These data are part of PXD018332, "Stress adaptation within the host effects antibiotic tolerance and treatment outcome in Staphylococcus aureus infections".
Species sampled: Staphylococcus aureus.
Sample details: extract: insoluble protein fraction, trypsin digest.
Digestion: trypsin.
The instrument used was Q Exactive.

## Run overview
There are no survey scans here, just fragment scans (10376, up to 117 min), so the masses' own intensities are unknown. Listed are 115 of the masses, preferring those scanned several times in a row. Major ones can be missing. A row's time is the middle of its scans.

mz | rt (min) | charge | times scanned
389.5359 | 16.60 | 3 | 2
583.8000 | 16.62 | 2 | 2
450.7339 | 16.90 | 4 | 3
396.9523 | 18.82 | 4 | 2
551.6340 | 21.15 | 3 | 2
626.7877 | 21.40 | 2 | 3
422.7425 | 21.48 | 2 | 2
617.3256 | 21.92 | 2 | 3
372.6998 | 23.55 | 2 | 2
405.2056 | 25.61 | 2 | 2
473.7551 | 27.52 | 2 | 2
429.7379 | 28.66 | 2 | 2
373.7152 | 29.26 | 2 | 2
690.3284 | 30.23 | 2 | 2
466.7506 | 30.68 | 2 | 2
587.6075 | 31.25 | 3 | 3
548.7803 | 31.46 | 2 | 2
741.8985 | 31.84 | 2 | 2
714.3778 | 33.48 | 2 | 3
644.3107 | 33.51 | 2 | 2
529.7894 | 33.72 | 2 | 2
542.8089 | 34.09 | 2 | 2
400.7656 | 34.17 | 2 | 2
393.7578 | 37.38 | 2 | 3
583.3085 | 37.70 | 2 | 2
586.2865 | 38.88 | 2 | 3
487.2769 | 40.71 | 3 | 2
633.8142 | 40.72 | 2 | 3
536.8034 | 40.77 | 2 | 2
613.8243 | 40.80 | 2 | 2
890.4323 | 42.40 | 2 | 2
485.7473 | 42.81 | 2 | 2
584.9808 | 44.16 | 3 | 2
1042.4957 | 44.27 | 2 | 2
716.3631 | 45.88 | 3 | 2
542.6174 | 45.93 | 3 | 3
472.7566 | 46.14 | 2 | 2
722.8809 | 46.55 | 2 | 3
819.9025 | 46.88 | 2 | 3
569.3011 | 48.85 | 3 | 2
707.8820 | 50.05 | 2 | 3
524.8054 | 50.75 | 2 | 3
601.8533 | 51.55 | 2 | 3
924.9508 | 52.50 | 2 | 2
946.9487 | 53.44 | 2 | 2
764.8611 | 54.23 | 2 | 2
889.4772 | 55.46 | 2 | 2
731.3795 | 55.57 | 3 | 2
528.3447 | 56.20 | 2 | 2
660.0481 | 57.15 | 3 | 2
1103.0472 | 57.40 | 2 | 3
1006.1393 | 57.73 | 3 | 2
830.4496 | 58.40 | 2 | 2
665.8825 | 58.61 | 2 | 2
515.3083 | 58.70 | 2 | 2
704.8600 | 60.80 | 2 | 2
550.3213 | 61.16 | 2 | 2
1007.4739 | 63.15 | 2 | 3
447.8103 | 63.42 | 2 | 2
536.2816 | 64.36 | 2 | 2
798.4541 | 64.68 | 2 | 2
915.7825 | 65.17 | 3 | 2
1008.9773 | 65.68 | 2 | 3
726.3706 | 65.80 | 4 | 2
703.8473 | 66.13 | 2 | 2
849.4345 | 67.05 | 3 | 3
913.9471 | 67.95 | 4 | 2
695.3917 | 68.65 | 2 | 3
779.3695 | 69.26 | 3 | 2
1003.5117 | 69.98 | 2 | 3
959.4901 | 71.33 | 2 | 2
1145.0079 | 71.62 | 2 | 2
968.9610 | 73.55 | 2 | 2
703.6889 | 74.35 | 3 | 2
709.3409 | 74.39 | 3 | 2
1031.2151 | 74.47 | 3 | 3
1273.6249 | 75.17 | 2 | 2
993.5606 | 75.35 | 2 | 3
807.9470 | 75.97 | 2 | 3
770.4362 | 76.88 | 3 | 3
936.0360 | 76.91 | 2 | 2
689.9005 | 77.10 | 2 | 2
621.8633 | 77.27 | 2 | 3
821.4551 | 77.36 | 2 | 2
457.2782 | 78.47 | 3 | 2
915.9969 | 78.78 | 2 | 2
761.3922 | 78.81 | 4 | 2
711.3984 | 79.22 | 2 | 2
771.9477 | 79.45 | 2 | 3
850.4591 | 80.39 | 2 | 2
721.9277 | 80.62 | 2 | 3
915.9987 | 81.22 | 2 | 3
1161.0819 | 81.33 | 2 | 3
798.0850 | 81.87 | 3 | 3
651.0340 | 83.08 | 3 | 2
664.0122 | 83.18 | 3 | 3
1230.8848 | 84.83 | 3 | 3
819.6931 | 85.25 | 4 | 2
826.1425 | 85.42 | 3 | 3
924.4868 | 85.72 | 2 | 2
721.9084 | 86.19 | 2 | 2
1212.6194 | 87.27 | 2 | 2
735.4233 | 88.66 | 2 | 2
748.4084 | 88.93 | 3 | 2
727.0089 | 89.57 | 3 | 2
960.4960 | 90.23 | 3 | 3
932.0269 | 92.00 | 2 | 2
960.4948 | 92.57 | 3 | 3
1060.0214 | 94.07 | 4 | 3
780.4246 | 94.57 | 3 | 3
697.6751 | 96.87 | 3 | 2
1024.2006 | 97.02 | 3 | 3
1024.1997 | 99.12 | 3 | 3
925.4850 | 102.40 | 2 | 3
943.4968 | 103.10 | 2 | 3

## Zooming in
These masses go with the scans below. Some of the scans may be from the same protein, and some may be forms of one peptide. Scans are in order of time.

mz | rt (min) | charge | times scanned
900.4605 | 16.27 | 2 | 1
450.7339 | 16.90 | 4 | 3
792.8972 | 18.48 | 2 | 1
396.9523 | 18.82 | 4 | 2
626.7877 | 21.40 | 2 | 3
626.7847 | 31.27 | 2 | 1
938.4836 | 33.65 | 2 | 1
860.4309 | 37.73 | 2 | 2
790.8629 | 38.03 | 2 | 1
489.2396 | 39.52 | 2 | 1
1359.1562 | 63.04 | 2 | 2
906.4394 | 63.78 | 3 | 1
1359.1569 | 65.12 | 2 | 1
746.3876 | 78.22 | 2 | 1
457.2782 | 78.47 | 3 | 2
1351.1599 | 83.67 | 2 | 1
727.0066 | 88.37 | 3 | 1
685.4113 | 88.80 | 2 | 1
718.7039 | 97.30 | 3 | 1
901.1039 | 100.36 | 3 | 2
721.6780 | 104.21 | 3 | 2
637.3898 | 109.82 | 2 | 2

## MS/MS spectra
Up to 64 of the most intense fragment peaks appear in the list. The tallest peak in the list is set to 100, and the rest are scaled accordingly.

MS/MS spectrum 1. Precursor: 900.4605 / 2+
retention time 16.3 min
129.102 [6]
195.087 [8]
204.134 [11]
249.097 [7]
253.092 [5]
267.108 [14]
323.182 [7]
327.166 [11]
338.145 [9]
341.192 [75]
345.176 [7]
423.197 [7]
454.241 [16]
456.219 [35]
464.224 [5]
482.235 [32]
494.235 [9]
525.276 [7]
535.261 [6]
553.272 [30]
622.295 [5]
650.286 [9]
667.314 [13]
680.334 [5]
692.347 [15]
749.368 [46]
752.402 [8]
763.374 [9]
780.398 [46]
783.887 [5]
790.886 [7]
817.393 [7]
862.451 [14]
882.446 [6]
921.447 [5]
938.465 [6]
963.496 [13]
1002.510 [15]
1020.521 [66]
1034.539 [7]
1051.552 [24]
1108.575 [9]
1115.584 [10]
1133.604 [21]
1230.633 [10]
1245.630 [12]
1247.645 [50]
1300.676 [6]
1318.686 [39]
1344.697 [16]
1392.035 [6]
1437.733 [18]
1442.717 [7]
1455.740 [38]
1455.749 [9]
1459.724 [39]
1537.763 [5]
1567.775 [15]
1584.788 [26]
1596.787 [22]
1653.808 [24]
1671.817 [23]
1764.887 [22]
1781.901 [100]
Labelled peaks:
204.134: y2
341.192: y3
456.219: y4
692.347: y6
749.368: y7
862.451: y8
963.496: y9
1020.521: y10
1133.604: y11
1247.645: y12
1318.686: y13
1455.749: y14
1584.788: y15
345.176: b3
482.235: b4
553.272: b5
667.314: b6
780.398: b7
938.465: b9
1051.552: b10
1108.575: b11
1245.630: b12
1344.697: b13
1459.724: b14
1596.787: b15
1653.808: b16
129.102: y1-H2O
323.182: y3-H2O
1002.510: y10-H2O
1115.584: y11-H2O
1300.676: y13-H2O
1437.733: y14-H2O
783.887: y15-H2O++
327.166: b3-H2O
464.224: b4-H2O
535.261: b5-H2O
650.286: b6-NH3
763.374: b7-NH3
921.447: b9-NH3
454.241: a4
525.276: a5
752.402: a7
195.087: int. GH
249.097: int. EH-H2O
253.092: int. DH
267.108: int. EH
338.145: int. EHA
Candidate: SKEHANIGTIGHVDHGK (very strong)

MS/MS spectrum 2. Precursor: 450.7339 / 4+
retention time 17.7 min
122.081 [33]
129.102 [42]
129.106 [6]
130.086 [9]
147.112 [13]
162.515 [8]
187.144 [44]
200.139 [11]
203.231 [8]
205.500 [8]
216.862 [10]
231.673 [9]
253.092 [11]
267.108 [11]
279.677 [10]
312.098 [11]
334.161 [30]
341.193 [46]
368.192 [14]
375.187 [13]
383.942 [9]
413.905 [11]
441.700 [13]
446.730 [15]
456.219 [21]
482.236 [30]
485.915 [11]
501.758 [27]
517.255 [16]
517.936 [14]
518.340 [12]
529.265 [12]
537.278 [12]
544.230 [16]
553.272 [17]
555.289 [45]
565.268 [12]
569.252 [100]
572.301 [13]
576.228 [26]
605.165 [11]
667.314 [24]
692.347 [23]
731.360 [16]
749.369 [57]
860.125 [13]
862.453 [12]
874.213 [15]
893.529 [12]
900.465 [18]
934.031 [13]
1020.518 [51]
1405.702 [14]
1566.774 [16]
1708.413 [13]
Same neutral mass as scan 1, in a different charge state. Recurring here: that scan's b5, b6, y3, y4, y6, y7, y8 and y10.
Labelled peaks:
147.112: y1
341.193: y3
456.219: y4
555.289: y5
692.347: y6
749.369: y7
375.187: y7++
862.453: y8
1020.518: y10
485.915: y14+++
482.236: b4
553.272: b5
667.314: b6
334.161: b6++
129.102: y1-H2O
130.086: y1-NH3
537.278: y5-H2O
731.360: y7-H2O
501.758: y10-H2O++
1566.774: y15-H2O
900.465: prec++
253.092: int. DH
267.108: int. EH
Candidate: SKEHANIGTIGHVDHGK (very strong)

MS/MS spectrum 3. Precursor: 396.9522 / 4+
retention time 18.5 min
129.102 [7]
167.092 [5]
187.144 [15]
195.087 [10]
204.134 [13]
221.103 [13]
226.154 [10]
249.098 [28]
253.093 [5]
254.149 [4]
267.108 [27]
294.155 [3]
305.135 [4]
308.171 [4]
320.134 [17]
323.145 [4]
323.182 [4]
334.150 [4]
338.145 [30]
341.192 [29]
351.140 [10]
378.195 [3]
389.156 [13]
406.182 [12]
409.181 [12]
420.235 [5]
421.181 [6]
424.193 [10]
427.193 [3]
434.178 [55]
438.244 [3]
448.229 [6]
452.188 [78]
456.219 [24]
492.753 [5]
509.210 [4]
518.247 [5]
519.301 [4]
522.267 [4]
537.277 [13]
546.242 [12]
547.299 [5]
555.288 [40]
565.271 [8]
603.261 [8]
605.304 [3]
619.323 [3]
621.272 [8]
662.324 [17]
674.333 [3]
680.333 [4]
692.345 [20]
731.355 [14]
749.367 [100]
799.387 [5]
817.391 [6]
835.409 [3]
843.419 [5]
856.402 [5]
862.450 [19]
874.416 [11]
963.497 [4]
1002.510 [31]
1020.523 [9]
Compared with scan 1, this peptide measures about 215.13 Da lighter. Recurring here: that scan's y2, y3, y4, y6, y7, y8, y9 and y10. Shifted by that mass: that scan's b4 to 267.108 (b2 here), b5 to 338.145 (b3 here), b6 to 452.188 (b4 here), b7 to 565.271 (b5 here).
Labelled peaks:
204.134: y2
341.192: y3
456.219: y4
555.288: y5
692.345: y6
749.367: y7
862.450: y8
963.497: y9
1020.523: y10
267.108: b2
338.145: b3
452.188: b4
565.271: b5
129.102: y1-H2O
323.182: y3-H2O
537.277: y5-H2O
674.333: y6-H2O
731.355: y7-H2O
1002.510: y10-H2O
249.098: b2-H2O
320.134: b3-H2O
434.178: b4-H2O
424.193: a4
167.092: int. GH-CO
195.087: int. GH
253.093: int. DH
294.155: int. GHV
308.171: int. IGH
323.145: int. HAN
409.181: int. GHVD
Candidate: EHANIGTIGHVDHGK (very strong)

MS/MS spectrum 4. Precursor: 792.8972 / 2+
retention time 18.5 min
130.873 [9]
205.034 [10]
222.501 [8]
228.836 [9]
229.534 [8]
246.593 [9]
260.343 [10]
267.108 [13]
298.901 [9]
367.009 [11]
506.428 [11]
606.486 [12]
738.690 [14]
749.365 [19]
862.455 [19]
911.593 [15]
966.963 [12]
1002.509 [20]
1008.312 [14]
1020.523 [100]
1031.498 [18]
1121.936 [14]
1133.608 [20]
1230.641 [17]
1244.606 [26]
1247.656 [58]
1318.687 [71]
Same neutral mass as scan 3, in a different charge state and at about the same time. Recurring here: scan 3's b2, y7, y8 and y10.
Labelled peaks:
749.365: y7
862.455: y8
1020.523: y10
1133.608: y11
1247.656: y12
1318.687: y13
267.108: b2
1244.606: b12
1002.509: y10-H2O
Candidate: EHANIGTIGHVDHGK (very strong)

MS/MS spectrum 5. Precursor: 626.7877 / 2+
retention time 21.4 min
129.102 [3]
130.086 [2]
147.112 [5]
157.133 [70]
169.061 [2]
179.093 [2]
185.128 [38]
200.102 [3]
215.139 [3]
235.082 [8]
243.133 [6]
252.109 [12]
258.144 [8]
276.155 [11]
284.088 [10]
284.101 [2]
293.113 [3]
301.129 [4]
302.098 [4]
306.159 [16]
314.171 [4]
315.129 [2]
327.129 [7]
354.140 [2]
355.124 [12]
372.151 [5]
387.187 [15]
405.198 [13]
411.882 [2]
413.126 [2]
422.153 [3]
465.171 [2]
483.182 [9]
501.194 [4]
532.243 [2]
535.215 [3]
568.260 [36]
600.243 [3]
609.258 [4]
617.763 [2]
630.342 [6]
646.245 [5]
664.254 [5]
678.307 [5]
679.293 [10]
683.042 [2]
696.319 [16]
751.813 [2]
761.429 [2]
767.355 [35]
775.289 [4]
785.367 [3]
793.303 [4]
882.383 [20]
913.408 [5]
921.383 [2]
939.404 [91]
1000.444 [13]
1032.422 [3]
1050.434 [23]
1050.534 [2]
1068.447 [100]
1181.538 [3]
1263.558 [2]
Labelled peaks:
147.112: y1
276.155: y2
405.198: y3
568.260: y4
696.319: y5
767.355: y6
882.383: y7
939.404: y8
1068.447: y9
1181.538: y10
185.128: b2
314.171: b3
129.102: y1-H2O
130.086: y1-NH3
258.144: y2-H2O
387.187: y3-H2O
678.307: y5-H2O
679.293: y5-NH3
1050.434: y9-H2O
157.133: a2
200.102: int. AQ
215.139: int. LE-CO
243.133: int. LE
284.088: int. EGD-H2O
293.113: int. YE
302.098: int. EGD
315.129: int. DAQ
372.151: int. GDAQ
422.153: int. YEE
Candidate: ALEGDAQYEEK (very strong)

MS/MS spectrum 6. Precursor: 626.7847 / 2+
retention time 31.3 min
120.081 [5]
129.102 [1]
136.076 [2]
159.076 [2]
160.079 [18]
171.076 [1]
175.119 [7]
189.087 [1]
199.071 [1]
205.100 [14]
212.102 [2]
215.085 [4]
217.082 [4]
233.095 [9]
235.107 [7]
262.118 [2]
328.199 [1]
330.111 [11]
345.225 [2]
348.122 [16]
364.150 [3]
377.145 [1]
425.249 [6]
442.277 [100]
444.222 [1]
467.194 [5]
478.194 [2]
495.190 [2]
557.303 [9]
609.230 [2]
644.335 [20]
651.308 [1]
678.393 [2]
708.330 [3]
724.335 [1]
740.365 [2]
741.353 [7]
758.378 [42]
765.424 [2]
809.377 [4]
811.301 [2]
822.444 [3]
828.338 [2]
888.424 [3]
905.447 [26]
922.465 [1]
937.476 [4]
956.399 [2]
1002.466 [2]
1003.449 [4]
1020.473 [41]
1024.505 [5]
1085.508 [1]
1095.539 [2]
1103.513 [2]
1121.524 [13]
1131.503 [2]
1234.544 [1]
Labelled peaks:
175.119: y1
345.225: y3
442.277: y4
557.303: y5
644.335: y6
758.378: y7
905.447: y8
1020.473: y9
1121.524: y10
233.095: b2
348.122: b3
495.190: b4
609.230: b5
328.199: y3-NH3
425.249: y4-NH3
740.365: y7-H2O
741.353: y7-NH3
888.424: y8-NH3
444.222: y8-H2O++
1002.466: y9-H2O
1003.449: y9-NH3
1103.513: y10-H2O
215.085: b2-H2O
330.111: b3-H2O
205.100: a2
467.194: a4
189.087: int. TD-CO
199.071: int. TD-H2O
217.082: int. TD
262.118: int. FN
364.150: int. TDF
377.145: int. DFN
478.194: int. TDFN
120.081: immonium F
Candidate: MTDFNSDPAVR (very strong)

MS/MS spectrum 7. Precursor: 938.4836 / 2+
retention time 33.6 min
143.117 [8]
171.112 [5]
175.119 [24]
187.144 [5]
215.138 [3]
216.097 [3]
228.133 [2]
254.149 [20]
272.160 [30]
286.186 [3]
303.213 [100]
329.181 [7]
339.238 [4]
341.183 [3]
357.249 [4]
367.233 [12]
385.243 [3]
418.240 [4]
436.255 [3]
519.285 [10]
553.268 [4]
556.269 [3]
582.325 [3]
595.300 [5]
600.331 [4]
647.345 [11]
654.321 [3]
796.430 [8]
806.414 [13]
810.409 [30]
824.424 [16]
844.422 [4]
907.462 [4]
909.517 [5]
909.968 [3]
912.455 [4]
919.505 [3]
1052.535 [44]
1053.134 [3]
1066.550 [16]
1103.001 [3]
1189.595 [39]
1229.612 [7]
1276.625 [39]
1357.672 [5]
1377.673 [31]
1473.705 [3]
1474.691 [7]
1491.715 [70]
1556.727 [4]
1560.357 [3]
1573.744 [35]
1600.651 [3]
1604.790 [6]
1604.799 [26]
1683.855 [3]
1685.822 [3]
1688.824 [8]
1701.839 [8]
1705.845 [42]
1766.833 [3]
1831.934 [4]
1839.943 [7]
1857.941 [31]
Labelled peaks:
175.119: y1
303.213: y2
418.240: y3
519.285: y4
647.345: y5
810.409: y6
1052.535: y8
1189.595: y9
595.300: y9++
1276.625: y10
1377.673: y11
1491.715: y12
1604.799: y13
1705.845: y14
909.968: y15++
171.112: b2
272.160: b3
385.243: b4
600.331: b6
824.424: b8
1066.550: b10
1229.612: b11
1357.672: b12
1573.744: b14
1701.839: b15
286.186: y2-NH3
1473.705: y12-H2O
1474.691: y12-NH3
1688.824: y14-NH3
844.422: y14-H2O++
254.149: b3-H2O
367.233: b4-H2O
582.325: b6-H2O
806.414: b8-H2O
919.505: b9-H2O
1556.727: b14-NH3
143.117: a2
357.249: a4
796.430: a8
187.144: int. IT-CO
215.138: int. IT
216.097: int. NT
228.133: int. IN
329.181: int. TIN
Candidate: GITINTSHIEYQTDKR (very strong)

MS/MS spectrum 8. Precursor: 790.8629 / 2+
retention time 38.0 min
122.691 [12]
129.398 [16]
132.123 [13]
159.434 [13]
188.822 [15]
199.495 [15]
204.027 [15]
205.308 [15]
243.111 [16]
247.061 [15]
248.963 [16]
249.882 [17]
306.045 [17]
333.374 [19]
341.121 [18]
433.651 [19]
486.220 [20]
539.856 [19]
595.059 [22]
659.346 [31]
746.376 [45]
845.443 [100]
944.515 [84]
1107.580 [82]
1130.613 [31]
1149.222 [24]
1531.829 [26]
Labelled peaks:
659.346: y6
746.376: y7
845.443: y8
944.515: y9
1107.580: y10
Candidate: DDDGAYVVSGNAIER (strong)

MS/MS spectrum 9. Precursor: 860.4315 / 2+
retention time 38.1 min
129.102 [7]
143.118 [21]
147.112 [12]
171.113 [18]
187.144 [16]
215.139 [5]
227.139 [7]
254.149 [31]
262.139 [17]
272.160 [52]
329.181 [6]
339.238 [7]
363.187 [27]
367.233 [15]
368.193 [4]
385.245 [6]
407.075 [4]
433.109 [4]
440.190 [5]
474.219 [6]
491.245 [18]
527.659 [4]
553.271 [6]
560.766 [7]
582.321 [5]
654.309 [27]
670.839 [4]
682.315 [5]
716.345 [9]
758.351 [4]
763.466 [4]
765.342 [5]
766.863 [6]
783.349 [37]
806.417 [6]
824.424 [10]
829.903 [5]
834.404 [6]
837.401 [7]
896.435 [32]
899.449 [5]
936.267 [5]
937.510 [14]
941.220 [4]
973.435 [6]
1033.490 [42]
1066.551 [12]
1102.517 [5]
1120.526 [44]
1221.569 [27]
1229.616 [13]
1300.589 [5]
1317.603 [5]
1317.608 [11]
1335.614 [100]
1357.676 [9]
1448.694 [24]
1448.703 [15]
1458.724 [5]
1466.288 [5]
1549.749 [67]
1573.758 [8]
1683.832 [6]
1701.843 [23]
Compared with scan 7, the neutral mass is about 156.10 Da lighter. The peaks in common include that scan's b2, b3, b4, b8, b10, b11, b12 and b14. Shifted by that mass: that scan's y2 to 147.112 (y1 here), y3 to 262.139 (y2 here), y4 to 363.187 (y3 here), y5 to 491.245 (y4 here), y6 to 654.309 (y5 here).
Labelled peaks:
147.112: y1
262.139: y2
363.187: y3
491.245: y4
654.309: y5
783.349: y6
896.435: y7
1033.490: y8
1120.526: y9
560.766: y9++
1221.569: y10
1335.614: y11
1448.703: y12
1549.749: y13
171.113: b2
272.160: b3
385.245: b4
824.424: b8
937.510: b9
1066.551: b10
1229.616: b11
1357.676: b12
1458.724: b13
1573.758: b14
129.102: y1-H2O
474.219: y4-NH3
765.342: y6-H2O
1102.517: y9-H2O
1317.608: y11-H2O
716.345: y12-NH3++
766.863: y13-NH3++
254.149: b3-H2O
367.233: b4-H2O
582.321: b6-H2O
806.417: b8-H2O
143.118: a2
187.144: int. IT-CO
215.139: int. IT
329.181: int. TIN
440.190: int. NTSH
Candidate: GITINTSHIEYQTDK (very strong)

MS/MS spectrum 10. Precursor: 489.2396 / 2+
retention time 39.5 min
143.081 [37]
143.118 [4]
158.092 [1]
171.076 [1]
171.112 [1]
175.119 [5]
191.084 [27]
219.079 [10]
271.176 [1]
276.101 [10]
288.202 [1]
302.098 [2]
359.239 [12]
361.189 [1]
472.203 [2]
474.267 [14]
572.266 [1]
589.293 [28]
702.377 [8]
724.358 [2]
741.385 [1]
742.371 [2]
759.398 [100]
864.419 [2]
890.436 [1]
Labelled peaks:
175.119: y1
288.202: y2
359.239: y3
474.267: y4
589.293: y5
702.377: y6
759.398: y7
890.436: y8
219.079: b2
276.101: b3
158.092: y1-NH3
271.176: y2-NH3
572.266: y5-NH3
741.385: y7-H2O
742.371: y7-NH3
191.084: a2
143.118: int. GI-CO
171.112: int. GI
302.098: int. DDA
Candidate: SMGIDDALR (very strong)

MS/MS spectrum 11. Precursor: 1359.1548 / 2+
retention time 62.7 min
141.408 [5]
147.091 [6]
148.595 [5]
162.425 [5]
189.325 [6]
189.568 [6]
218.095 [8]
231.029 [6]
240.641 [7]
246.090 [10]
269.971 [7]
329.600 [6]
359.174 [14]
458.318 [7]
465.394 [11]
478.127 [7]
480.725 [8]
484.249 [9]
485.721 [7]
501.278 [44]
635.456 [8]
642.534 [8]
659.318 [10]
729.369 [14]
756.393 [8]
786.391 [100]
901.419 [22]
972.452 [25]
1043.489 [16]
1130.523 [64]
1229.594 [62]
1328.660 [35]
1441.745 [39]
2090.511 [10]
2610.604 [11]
Labelled peaks:
501.278: y4
729.369: y6
786.391: y7
901.419: y8
972.452: y9
1043.489: y10
1130.523: y11
1229.594: y12
1328.660: y13
1441.745: y14
246.090: b2
359.174: b3
659.318: b7
484.249: y4-NH3
218.095: a2
Candidate: NMITGAAQM(+15.99)DGGILVVSAADGPMPQTR (very strong)

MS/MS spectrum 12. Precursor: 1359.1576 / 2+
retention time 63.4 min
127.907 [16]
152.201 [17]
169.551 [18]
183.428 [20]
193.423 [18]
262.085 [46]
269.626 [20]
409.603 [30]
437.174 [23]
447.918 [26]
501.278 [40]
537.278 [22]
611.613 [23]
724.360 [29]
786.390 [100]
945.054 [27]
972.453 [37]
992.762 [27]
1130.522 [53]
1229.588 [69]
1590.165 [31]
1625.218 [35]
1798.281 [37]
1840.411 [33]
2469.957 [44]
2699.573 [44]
The same precursor as scan 11. A modification may sit on another residue here, which would move the fragments between the two sites. The peaks in common include that scan's y4, y7, y9, y11 and y12.
Labelled peaks:
501.278: y4
786.390: y7
972.453: y9
1130.522: y11
1229.588: y12
262.085: b2
Candidate: NM(+15.99)ITGAAQMDGGILVVSAADGPMPQTR (weak)

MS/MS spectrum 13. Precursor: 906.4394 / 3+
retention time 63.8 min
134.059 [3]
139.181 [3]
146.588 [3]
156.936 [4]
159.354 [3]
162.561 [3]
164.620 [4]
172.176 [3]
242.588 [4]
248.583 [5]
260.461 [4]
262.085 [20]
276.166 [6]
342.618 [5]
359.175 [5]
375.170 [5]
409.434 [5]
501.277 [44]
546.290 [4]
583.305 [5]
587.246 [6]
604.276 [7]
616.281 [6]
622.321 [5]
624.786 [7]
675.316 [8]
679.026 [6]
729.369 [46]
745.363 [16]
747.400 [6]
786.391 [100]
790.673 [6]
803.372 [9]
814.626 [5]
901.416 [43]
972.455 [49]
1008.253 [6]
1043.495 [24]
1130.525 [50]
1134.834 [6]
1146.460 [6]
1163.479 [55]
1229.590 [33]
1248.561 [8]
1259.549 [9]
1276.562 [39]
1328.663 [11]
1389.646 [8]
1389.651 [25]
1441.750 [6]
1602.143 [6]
Same neutral mass as scan 11, at another charge. A modification may sit on another residue here, which would move the fragments between the two sites. Recurring here: scan 11's y7, y8, y9, y10, y11, y12, y13 and y14.
Labelled peaks:
276.166: y2
501.277: y4
729.369: y6
786.391: y7
901.416: y8
972.455: y9
1043.495: y10
1130.525: y11
1229.590: y12
1328.663: y13
1441.750: y14
262.085: b2
375.170: b3
604.276: b6
675.316: b7
803.372: b8
1163.479: b12
1276.562: b13
1389.651: b14
587.246: b6-NH3
1146.460: b12-NH3
1259.549: b13-NH3
Candidate: NM(+15.99)ITGAAQMDGGILVVSAADGPMPQTR (very strong)

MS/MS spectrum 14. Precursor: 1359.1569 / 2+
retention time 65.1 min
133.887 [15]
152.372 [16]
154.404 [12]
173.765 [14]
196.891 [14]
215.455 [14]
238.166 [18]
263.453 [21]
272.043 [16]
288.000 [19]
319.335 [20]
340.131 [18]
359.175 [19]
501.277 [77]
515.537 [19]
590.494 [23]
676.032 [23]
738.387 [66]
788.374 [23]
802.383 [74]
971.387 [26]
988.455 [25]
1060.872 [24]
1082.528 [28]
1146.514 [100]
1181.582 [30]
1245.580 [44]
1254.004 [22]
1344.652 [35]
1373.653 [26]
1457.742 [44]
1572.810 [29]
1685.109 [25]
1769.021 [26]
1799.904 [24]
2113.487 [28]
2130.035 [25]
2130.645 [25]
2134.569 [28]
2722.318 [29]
Labelled peaks:
501.277: y4
802.383: y7
988.455: y9
1146.514: y11
1245.580: y12
1344.652: y13
1457.742: y14
1799.904: y18
2130.035: y21
359.175: b3
1373.653: b14
738.387: y7-CH4SO
1082.528: y11-CH4SO
1181.582: y12-CH4SO
Candidate: NMITGAAQMDGGILVVSAADGPM(+15.99)PQTR (strong)

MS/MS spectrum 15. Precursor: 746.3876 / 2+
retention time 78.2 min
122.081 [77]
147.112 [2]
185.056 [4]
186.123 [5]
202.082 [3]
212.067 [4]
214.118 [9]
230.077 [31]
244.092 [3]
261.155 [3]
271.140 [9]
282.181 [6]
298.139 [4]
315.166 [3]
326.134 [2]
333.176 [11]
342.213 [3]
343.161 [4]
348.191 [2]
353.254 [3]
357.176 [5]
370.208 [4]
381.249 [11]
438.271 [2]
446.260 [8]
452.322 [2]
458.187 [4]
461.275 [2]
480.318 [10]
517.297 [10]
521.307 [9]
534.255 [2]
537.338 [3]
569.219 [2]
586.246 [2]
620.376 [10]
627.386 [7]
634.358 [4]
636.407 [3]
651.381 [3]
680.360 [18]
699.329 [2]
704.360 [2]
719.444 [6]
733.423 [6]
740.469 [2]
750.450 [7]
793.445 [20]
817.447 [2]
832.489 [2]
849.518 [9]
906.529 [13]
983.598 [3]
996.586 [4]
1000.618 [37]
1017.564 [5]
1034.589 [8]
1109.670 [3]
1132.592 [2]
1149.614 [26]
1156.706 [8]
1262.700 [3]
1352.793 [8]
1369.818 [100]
Labelled peaks:
147.112: y1
333.176: y3
446.260: y4
517.297: y5
680.360: y6
793.445: y7
906.529: y8
1034.589: y9
1149.614: y10
1262.700: y11
230.077: b2
343.161: b3
458.187: b4
586.246: b5
699.329: b6
1017.564: y9-NH3
1132.592: y10-NH3
212.067: b2-H2O
326.134: b3-NH3
569.219: b5-NH3
202.082: a2
315.166: a3
348.191: int. LYA
357.176: int. IDQ
461.275: int. LLYA
Candidate: DNIDQLLYAIADK (very strong)

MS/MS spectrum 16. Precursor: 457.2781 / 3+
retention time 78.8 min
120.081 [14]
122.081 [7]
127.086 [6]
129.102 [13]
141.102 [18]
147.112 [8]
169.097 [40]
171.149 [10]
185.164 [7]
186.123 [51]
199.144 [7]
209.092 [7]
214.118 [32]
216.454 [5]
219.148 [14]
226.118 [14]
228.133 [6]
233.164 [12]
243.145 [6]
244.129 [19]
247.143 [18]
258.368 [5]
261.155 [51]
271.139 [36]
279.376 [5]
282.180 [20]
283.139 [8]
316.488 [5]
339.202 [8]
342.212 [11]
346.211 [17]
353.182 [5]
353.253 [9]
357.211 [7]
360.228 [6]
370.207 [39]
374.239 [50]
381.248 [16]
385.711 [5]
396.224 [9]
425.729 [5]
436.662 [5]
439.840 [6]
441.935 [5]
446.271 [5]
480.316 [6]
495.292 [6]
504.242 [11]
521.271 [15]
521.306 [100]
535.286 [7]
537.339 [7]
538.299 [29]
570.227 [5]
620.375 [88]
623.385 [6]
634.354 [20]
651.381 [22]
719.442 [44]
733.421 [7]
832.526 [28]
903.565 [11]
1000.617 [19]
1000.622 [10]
Labelled peaks:
147.112: y1
261.155: y2
374.239: y3
521.306: y4
620.375: y5
719.442: y6
360.228: y6++
832.526: y7
903.565: y8
1000.617: y9
214.118: b2
271.139: b3
370.207: b4
538.299: b6
651.381: b7
129.102: y1-H2O
244.129: y2-NH3
357.211: y3-NH3
353.182: b4-NH3
521.271: b6-NH3
634.354: b7-NH3
733.421: b8-NH3
186.123: a2
243.145: a3
342.212: a4
623.385: a7
141.102: int. PA-CO
169.097: int. PA
171.149: int. VV-CO
199.144: int. VV
219.148: int. VF-CO
228.133: int. LN
247.143: int. VF
282.180: int. PAL
346.211: int. VVF
381.248: int. VPAL
480.316: int. PALVV
120.081: immonium F
Candidate: NVGVPALVVFLNK (very strong)

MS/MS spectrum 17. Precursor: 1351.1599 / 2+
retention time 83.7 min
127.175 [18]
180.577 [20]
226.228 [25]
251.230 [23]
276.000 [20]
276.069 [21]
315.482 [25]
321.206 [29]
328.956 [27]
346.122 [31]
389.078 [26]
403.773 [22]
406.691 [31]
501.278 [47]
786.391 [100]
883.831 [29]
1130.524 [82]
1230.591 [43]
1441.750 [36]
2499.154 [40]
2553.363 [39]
Against scan 11, the neutral mass is about 15.99 Da lighter. Recurring here: scan 11's y4, y7, y11 and y14.
Labelled peaks:
501.278: y4
786.391: y7
1130.524: y11
1441.750: y14
Candidate: NMITGAAQMDGGILVVSAADGPMPQTR (weak)

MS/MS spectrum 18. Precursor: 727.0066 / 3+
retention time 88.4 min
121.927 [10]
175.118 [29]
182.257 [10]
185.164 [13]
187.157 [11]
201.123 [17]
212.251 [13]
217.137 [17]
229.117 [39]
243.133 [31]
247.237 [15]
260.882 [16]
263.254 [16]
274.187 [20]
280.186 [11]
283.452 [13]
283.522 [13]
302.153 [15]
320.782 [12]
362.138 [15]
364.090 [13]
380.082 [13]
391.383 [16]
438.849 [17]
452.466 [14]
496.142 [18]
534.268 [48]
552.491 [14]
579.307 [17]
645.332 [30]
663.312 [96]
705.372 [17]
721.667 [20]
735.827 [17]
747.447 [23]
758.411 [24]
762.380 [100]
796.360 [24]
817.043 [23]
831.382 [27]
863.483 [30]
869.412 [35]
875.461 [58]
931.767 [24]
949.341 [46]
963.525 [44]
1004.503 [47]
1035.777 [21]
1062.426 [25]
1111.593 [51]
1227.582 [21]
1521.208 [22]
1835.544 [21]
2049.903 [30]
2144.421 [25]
Labelled peaks:
175.118: y1
274.187: y2
534.268: y4
663.312: y5
762.380: y6
875.461: y7
1004.503: y8
362.138: b3
949.341: b8
1062.426: b9
Candidate: VDM(+15.99)VDDEELLELVEMEVR (very strong)

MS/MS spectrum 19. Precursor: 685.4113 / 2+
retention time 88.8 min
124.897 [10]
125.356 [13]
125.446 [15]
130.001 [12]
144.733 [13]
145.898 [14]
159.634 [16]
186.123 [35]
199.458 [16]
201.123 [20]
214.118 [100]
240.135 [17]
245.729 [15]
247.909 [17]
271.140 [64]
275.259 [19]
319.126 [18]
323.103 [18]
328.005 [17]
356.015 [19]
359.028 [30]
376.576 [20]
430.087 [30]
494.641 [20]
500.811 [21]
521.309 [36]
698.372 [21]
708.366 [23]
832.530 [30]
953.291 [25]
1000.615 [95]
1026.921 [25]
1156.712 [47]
The same neutral mass as scan 16, at another charge, but 10 min later. Shared peaks include that scan's b2, b3, y4, y7 and y9.
Labelled peaks:
521.309: y4
832.530: y7
1000.615: y9
500.811: y9++
1156.712: y11
214.118: b2
271.140: b3
186.123: a2
Candidate: NVGVPALVVFLNK (strong)

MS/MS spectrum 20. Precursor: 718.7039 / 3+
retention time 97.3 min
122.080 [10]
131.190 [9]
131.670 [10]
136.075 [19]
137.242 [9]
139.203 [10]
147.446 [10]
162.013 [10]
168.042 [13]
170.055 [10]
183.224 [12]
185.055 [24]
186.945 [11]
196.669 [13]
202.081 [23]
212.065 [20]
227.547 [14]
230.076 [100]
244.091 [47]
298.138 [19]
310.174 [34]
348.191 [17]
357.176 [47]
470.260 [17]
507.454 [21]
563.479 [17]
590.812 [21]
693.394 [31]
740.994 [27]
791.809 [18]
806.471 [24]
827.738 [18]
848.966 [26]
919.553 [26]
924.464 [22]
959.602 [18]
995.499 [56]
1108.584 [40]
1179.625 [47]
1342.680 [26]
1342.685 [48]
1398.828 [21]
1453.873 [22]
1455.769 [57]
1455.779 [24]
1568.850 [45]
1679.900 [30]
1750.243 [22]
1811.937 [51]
Relative to scan 15, this peptide measures about 662.33 Da heavier. Recurring here: that scan's b2. Moved by the same mass: that scan's y3 to 995.499 (y8 here), y4 to 1108.584 (y9 here), y5 to 1179.625 (y10 here), y6 to 1342.685 (y11 here), y7 to 1455.769 (y12 here).
Labelled peaks:
310.174: y2
924.464: y7
995.499: y8
1108.584: y9
1179.625: y10
1342.685: y11
1455.769: y12
1568.850: y13
848.966: y14++
1811.937: y15
230.076: b2
212.065: b2-H2O
202.081: a2
244.091: int. DQ
348.191: int. LYA
357.176: int. IDQ
470.260: int. IDQL
136.075: immonium Y
Candidate: DNIDQLLYAIADKLEEYK (very strong)

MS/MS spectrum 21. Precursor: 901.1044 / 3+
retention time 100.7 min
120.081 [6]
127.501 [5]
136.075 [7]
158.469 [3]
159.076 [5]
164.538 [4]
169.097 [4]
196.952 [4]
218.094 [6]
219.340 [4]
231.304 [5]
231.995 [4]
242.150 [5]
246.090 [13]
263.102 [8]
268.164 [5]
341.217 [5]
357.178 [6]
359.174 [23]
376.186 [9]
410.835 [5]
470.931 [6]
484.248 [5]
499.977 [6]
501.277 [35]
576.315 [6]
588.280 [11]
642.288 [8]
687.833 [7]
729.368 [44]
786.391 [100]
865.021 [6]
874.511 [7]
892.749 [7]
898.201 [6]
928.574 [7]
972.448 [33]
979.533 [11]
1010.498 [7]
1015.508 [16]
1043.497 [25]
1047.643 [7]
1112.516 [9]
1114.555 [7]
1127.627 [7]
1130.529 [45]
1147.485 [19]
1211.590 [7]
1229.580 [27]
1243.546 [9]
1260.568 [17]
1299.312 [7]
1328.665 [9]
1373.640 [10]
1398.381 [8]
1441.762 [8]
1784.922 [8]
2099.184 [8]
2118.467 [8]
Compared with scan 11, this peptide measures about 16.00 Da lighter. The peaks in common include scan 11's y6, y7, y9, y10, y11, y12, y13 and y14.
Labelled peaks:
501.277: y4
729.368: y6
786.391: y7
972.448: y9
1043.497: y10
1130.529: y11
1229.580: y12
1328.665: y13
1441.762: y14
246.090: b2
359.174: b3
588.280: b6
1147.485: b12
1260.568: b13
1373.640: b14
484.248: y4-NH3
1112.516: y11-H2O
1211.590: y12-H2O
642.288: b7-NH3
1243.546: b13-NH3
218.094: a2
159.076: int. TG
341.217: int. GGIL
Candidate: NMITGAAQMDGGILVVSAADGPMPQTR (very strong)

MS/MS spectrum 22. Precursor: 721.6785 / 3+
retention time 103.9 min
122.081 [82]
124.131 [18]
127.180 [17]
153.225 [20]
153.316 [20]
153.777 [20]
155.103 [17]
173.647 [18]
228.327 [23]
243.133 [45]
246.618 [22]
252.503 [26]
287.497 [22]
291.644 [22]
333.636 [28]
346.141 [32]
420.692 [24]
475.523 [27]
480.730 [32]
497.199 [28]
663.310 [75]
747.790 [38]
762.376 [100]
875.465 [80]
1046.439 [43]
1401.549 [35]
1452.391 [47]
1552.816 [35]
Compared with scan 18, the neutral mass is about 15.98 Da lighter. The peaks in common include scan 18's y5, y6 and y7. Moved by the same mass: that scan's b9 to 1046.439.
Labelled peaks:
663.310: y5
762.376: y6
875.465: y7
346.141: b3
1046.439: b9
Candidate: VDMVDDEELLELVEMEVR (strong)

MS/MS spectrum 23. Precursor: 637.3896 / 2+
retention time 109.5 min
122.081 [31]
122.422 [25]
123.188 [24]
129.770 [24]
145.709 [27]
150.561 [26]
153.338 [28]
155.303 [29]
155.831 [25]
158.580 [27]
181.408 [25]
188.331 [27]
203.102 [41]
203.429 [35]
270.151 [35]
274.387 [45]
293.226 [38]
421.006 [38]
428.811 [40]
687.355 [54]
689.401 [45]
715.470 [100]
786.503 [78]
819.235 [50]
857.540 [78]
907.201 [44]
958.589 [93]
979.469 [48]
Labelled peaks:
715.470: y7
786.503: y8
857.540: y9
958.589: y10
203.102: b2
Candidate: TTLTAAIATVLAK (strong)

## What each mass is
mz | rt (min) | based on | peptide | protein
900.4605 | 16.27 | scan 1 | SKEHANIGTIGHVDHGK | tuf
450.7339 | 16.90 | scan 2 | SKEHANIGTIGHVDHGK | tuf
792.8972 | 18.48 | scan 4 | EHANIGTIGHVDHGK | tuf
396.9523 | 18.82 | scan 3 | EHANIGTIGHVDHGK | tuf
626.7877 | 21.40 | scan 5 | ALEGDAQYEEK | tuf
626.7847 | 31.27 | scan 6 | MTDFNSDPAVR | obg
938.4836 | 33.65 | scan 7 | GITINTSHIEYQTDKR | tuf
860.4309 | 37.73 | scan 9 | GITINTSHIEYQTDK | tuf
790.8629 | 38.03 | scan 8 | DDDGAYVVSGNAIER | obg
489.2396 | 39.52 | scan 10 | SMGIDDALR | obg
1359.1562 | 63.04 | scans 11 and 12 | NMITGAAQM(+15.99)DGGILVVSAADGPMPQTR | tuf
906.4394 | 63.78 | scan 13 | NM(+15.99)ITGAAQMDGGILVVSAADGPMPQTR | tuf
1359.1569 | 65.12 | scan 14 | NMITGAAQMDGGILVVSAADGPM(+15.99)PQTR | tuf
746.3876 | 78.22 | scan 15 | DNIDQLLYAIADK | obg
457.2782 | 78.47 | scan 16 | NVGVPALVVFLNK | tuf
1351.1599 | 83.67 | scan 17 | NMITGAAQMDGGILVVSAADGPMPQTR (uncertain) | tuf, if the peptide is right
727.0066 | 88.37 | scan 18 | VDM(+15.99)VDDEELLELVEMEVR | tuf
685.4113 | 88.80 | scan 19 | NVGVPALVVFLNK | tuf
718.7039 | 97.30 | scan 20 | DNIDQLLYAIADKLEEYK | obg
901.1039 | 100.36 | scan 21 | NMITGAAQMDGGILVVSAADGPMPQTR | tuf
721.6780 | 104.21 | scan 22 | VDMVDDEELLELVEMEVR | tuf
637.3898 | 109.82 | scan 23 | TTLTAAIATVLAK | tuf

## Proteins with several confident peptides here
- Scans 1, 2, 3, 4, 5, 7, 9, 11, 13, 14, 16, 18, 19, 21, 22 and 23: 9 peptides of Elongation factor Tu (tuf, P64028). These scans cover residues 9-38, 60-75, 91-117, 125-155 and 178-188 of its 394 residues. Scans 12 and 17 may belong here too.
- Scans 6, 8, 10, 15 and 20: 5 peptides of GTPase Obg (obg, Q99TK9). These scans cover residues 315-332, 365-379, 383-393 and 401-409 of its 430 residues.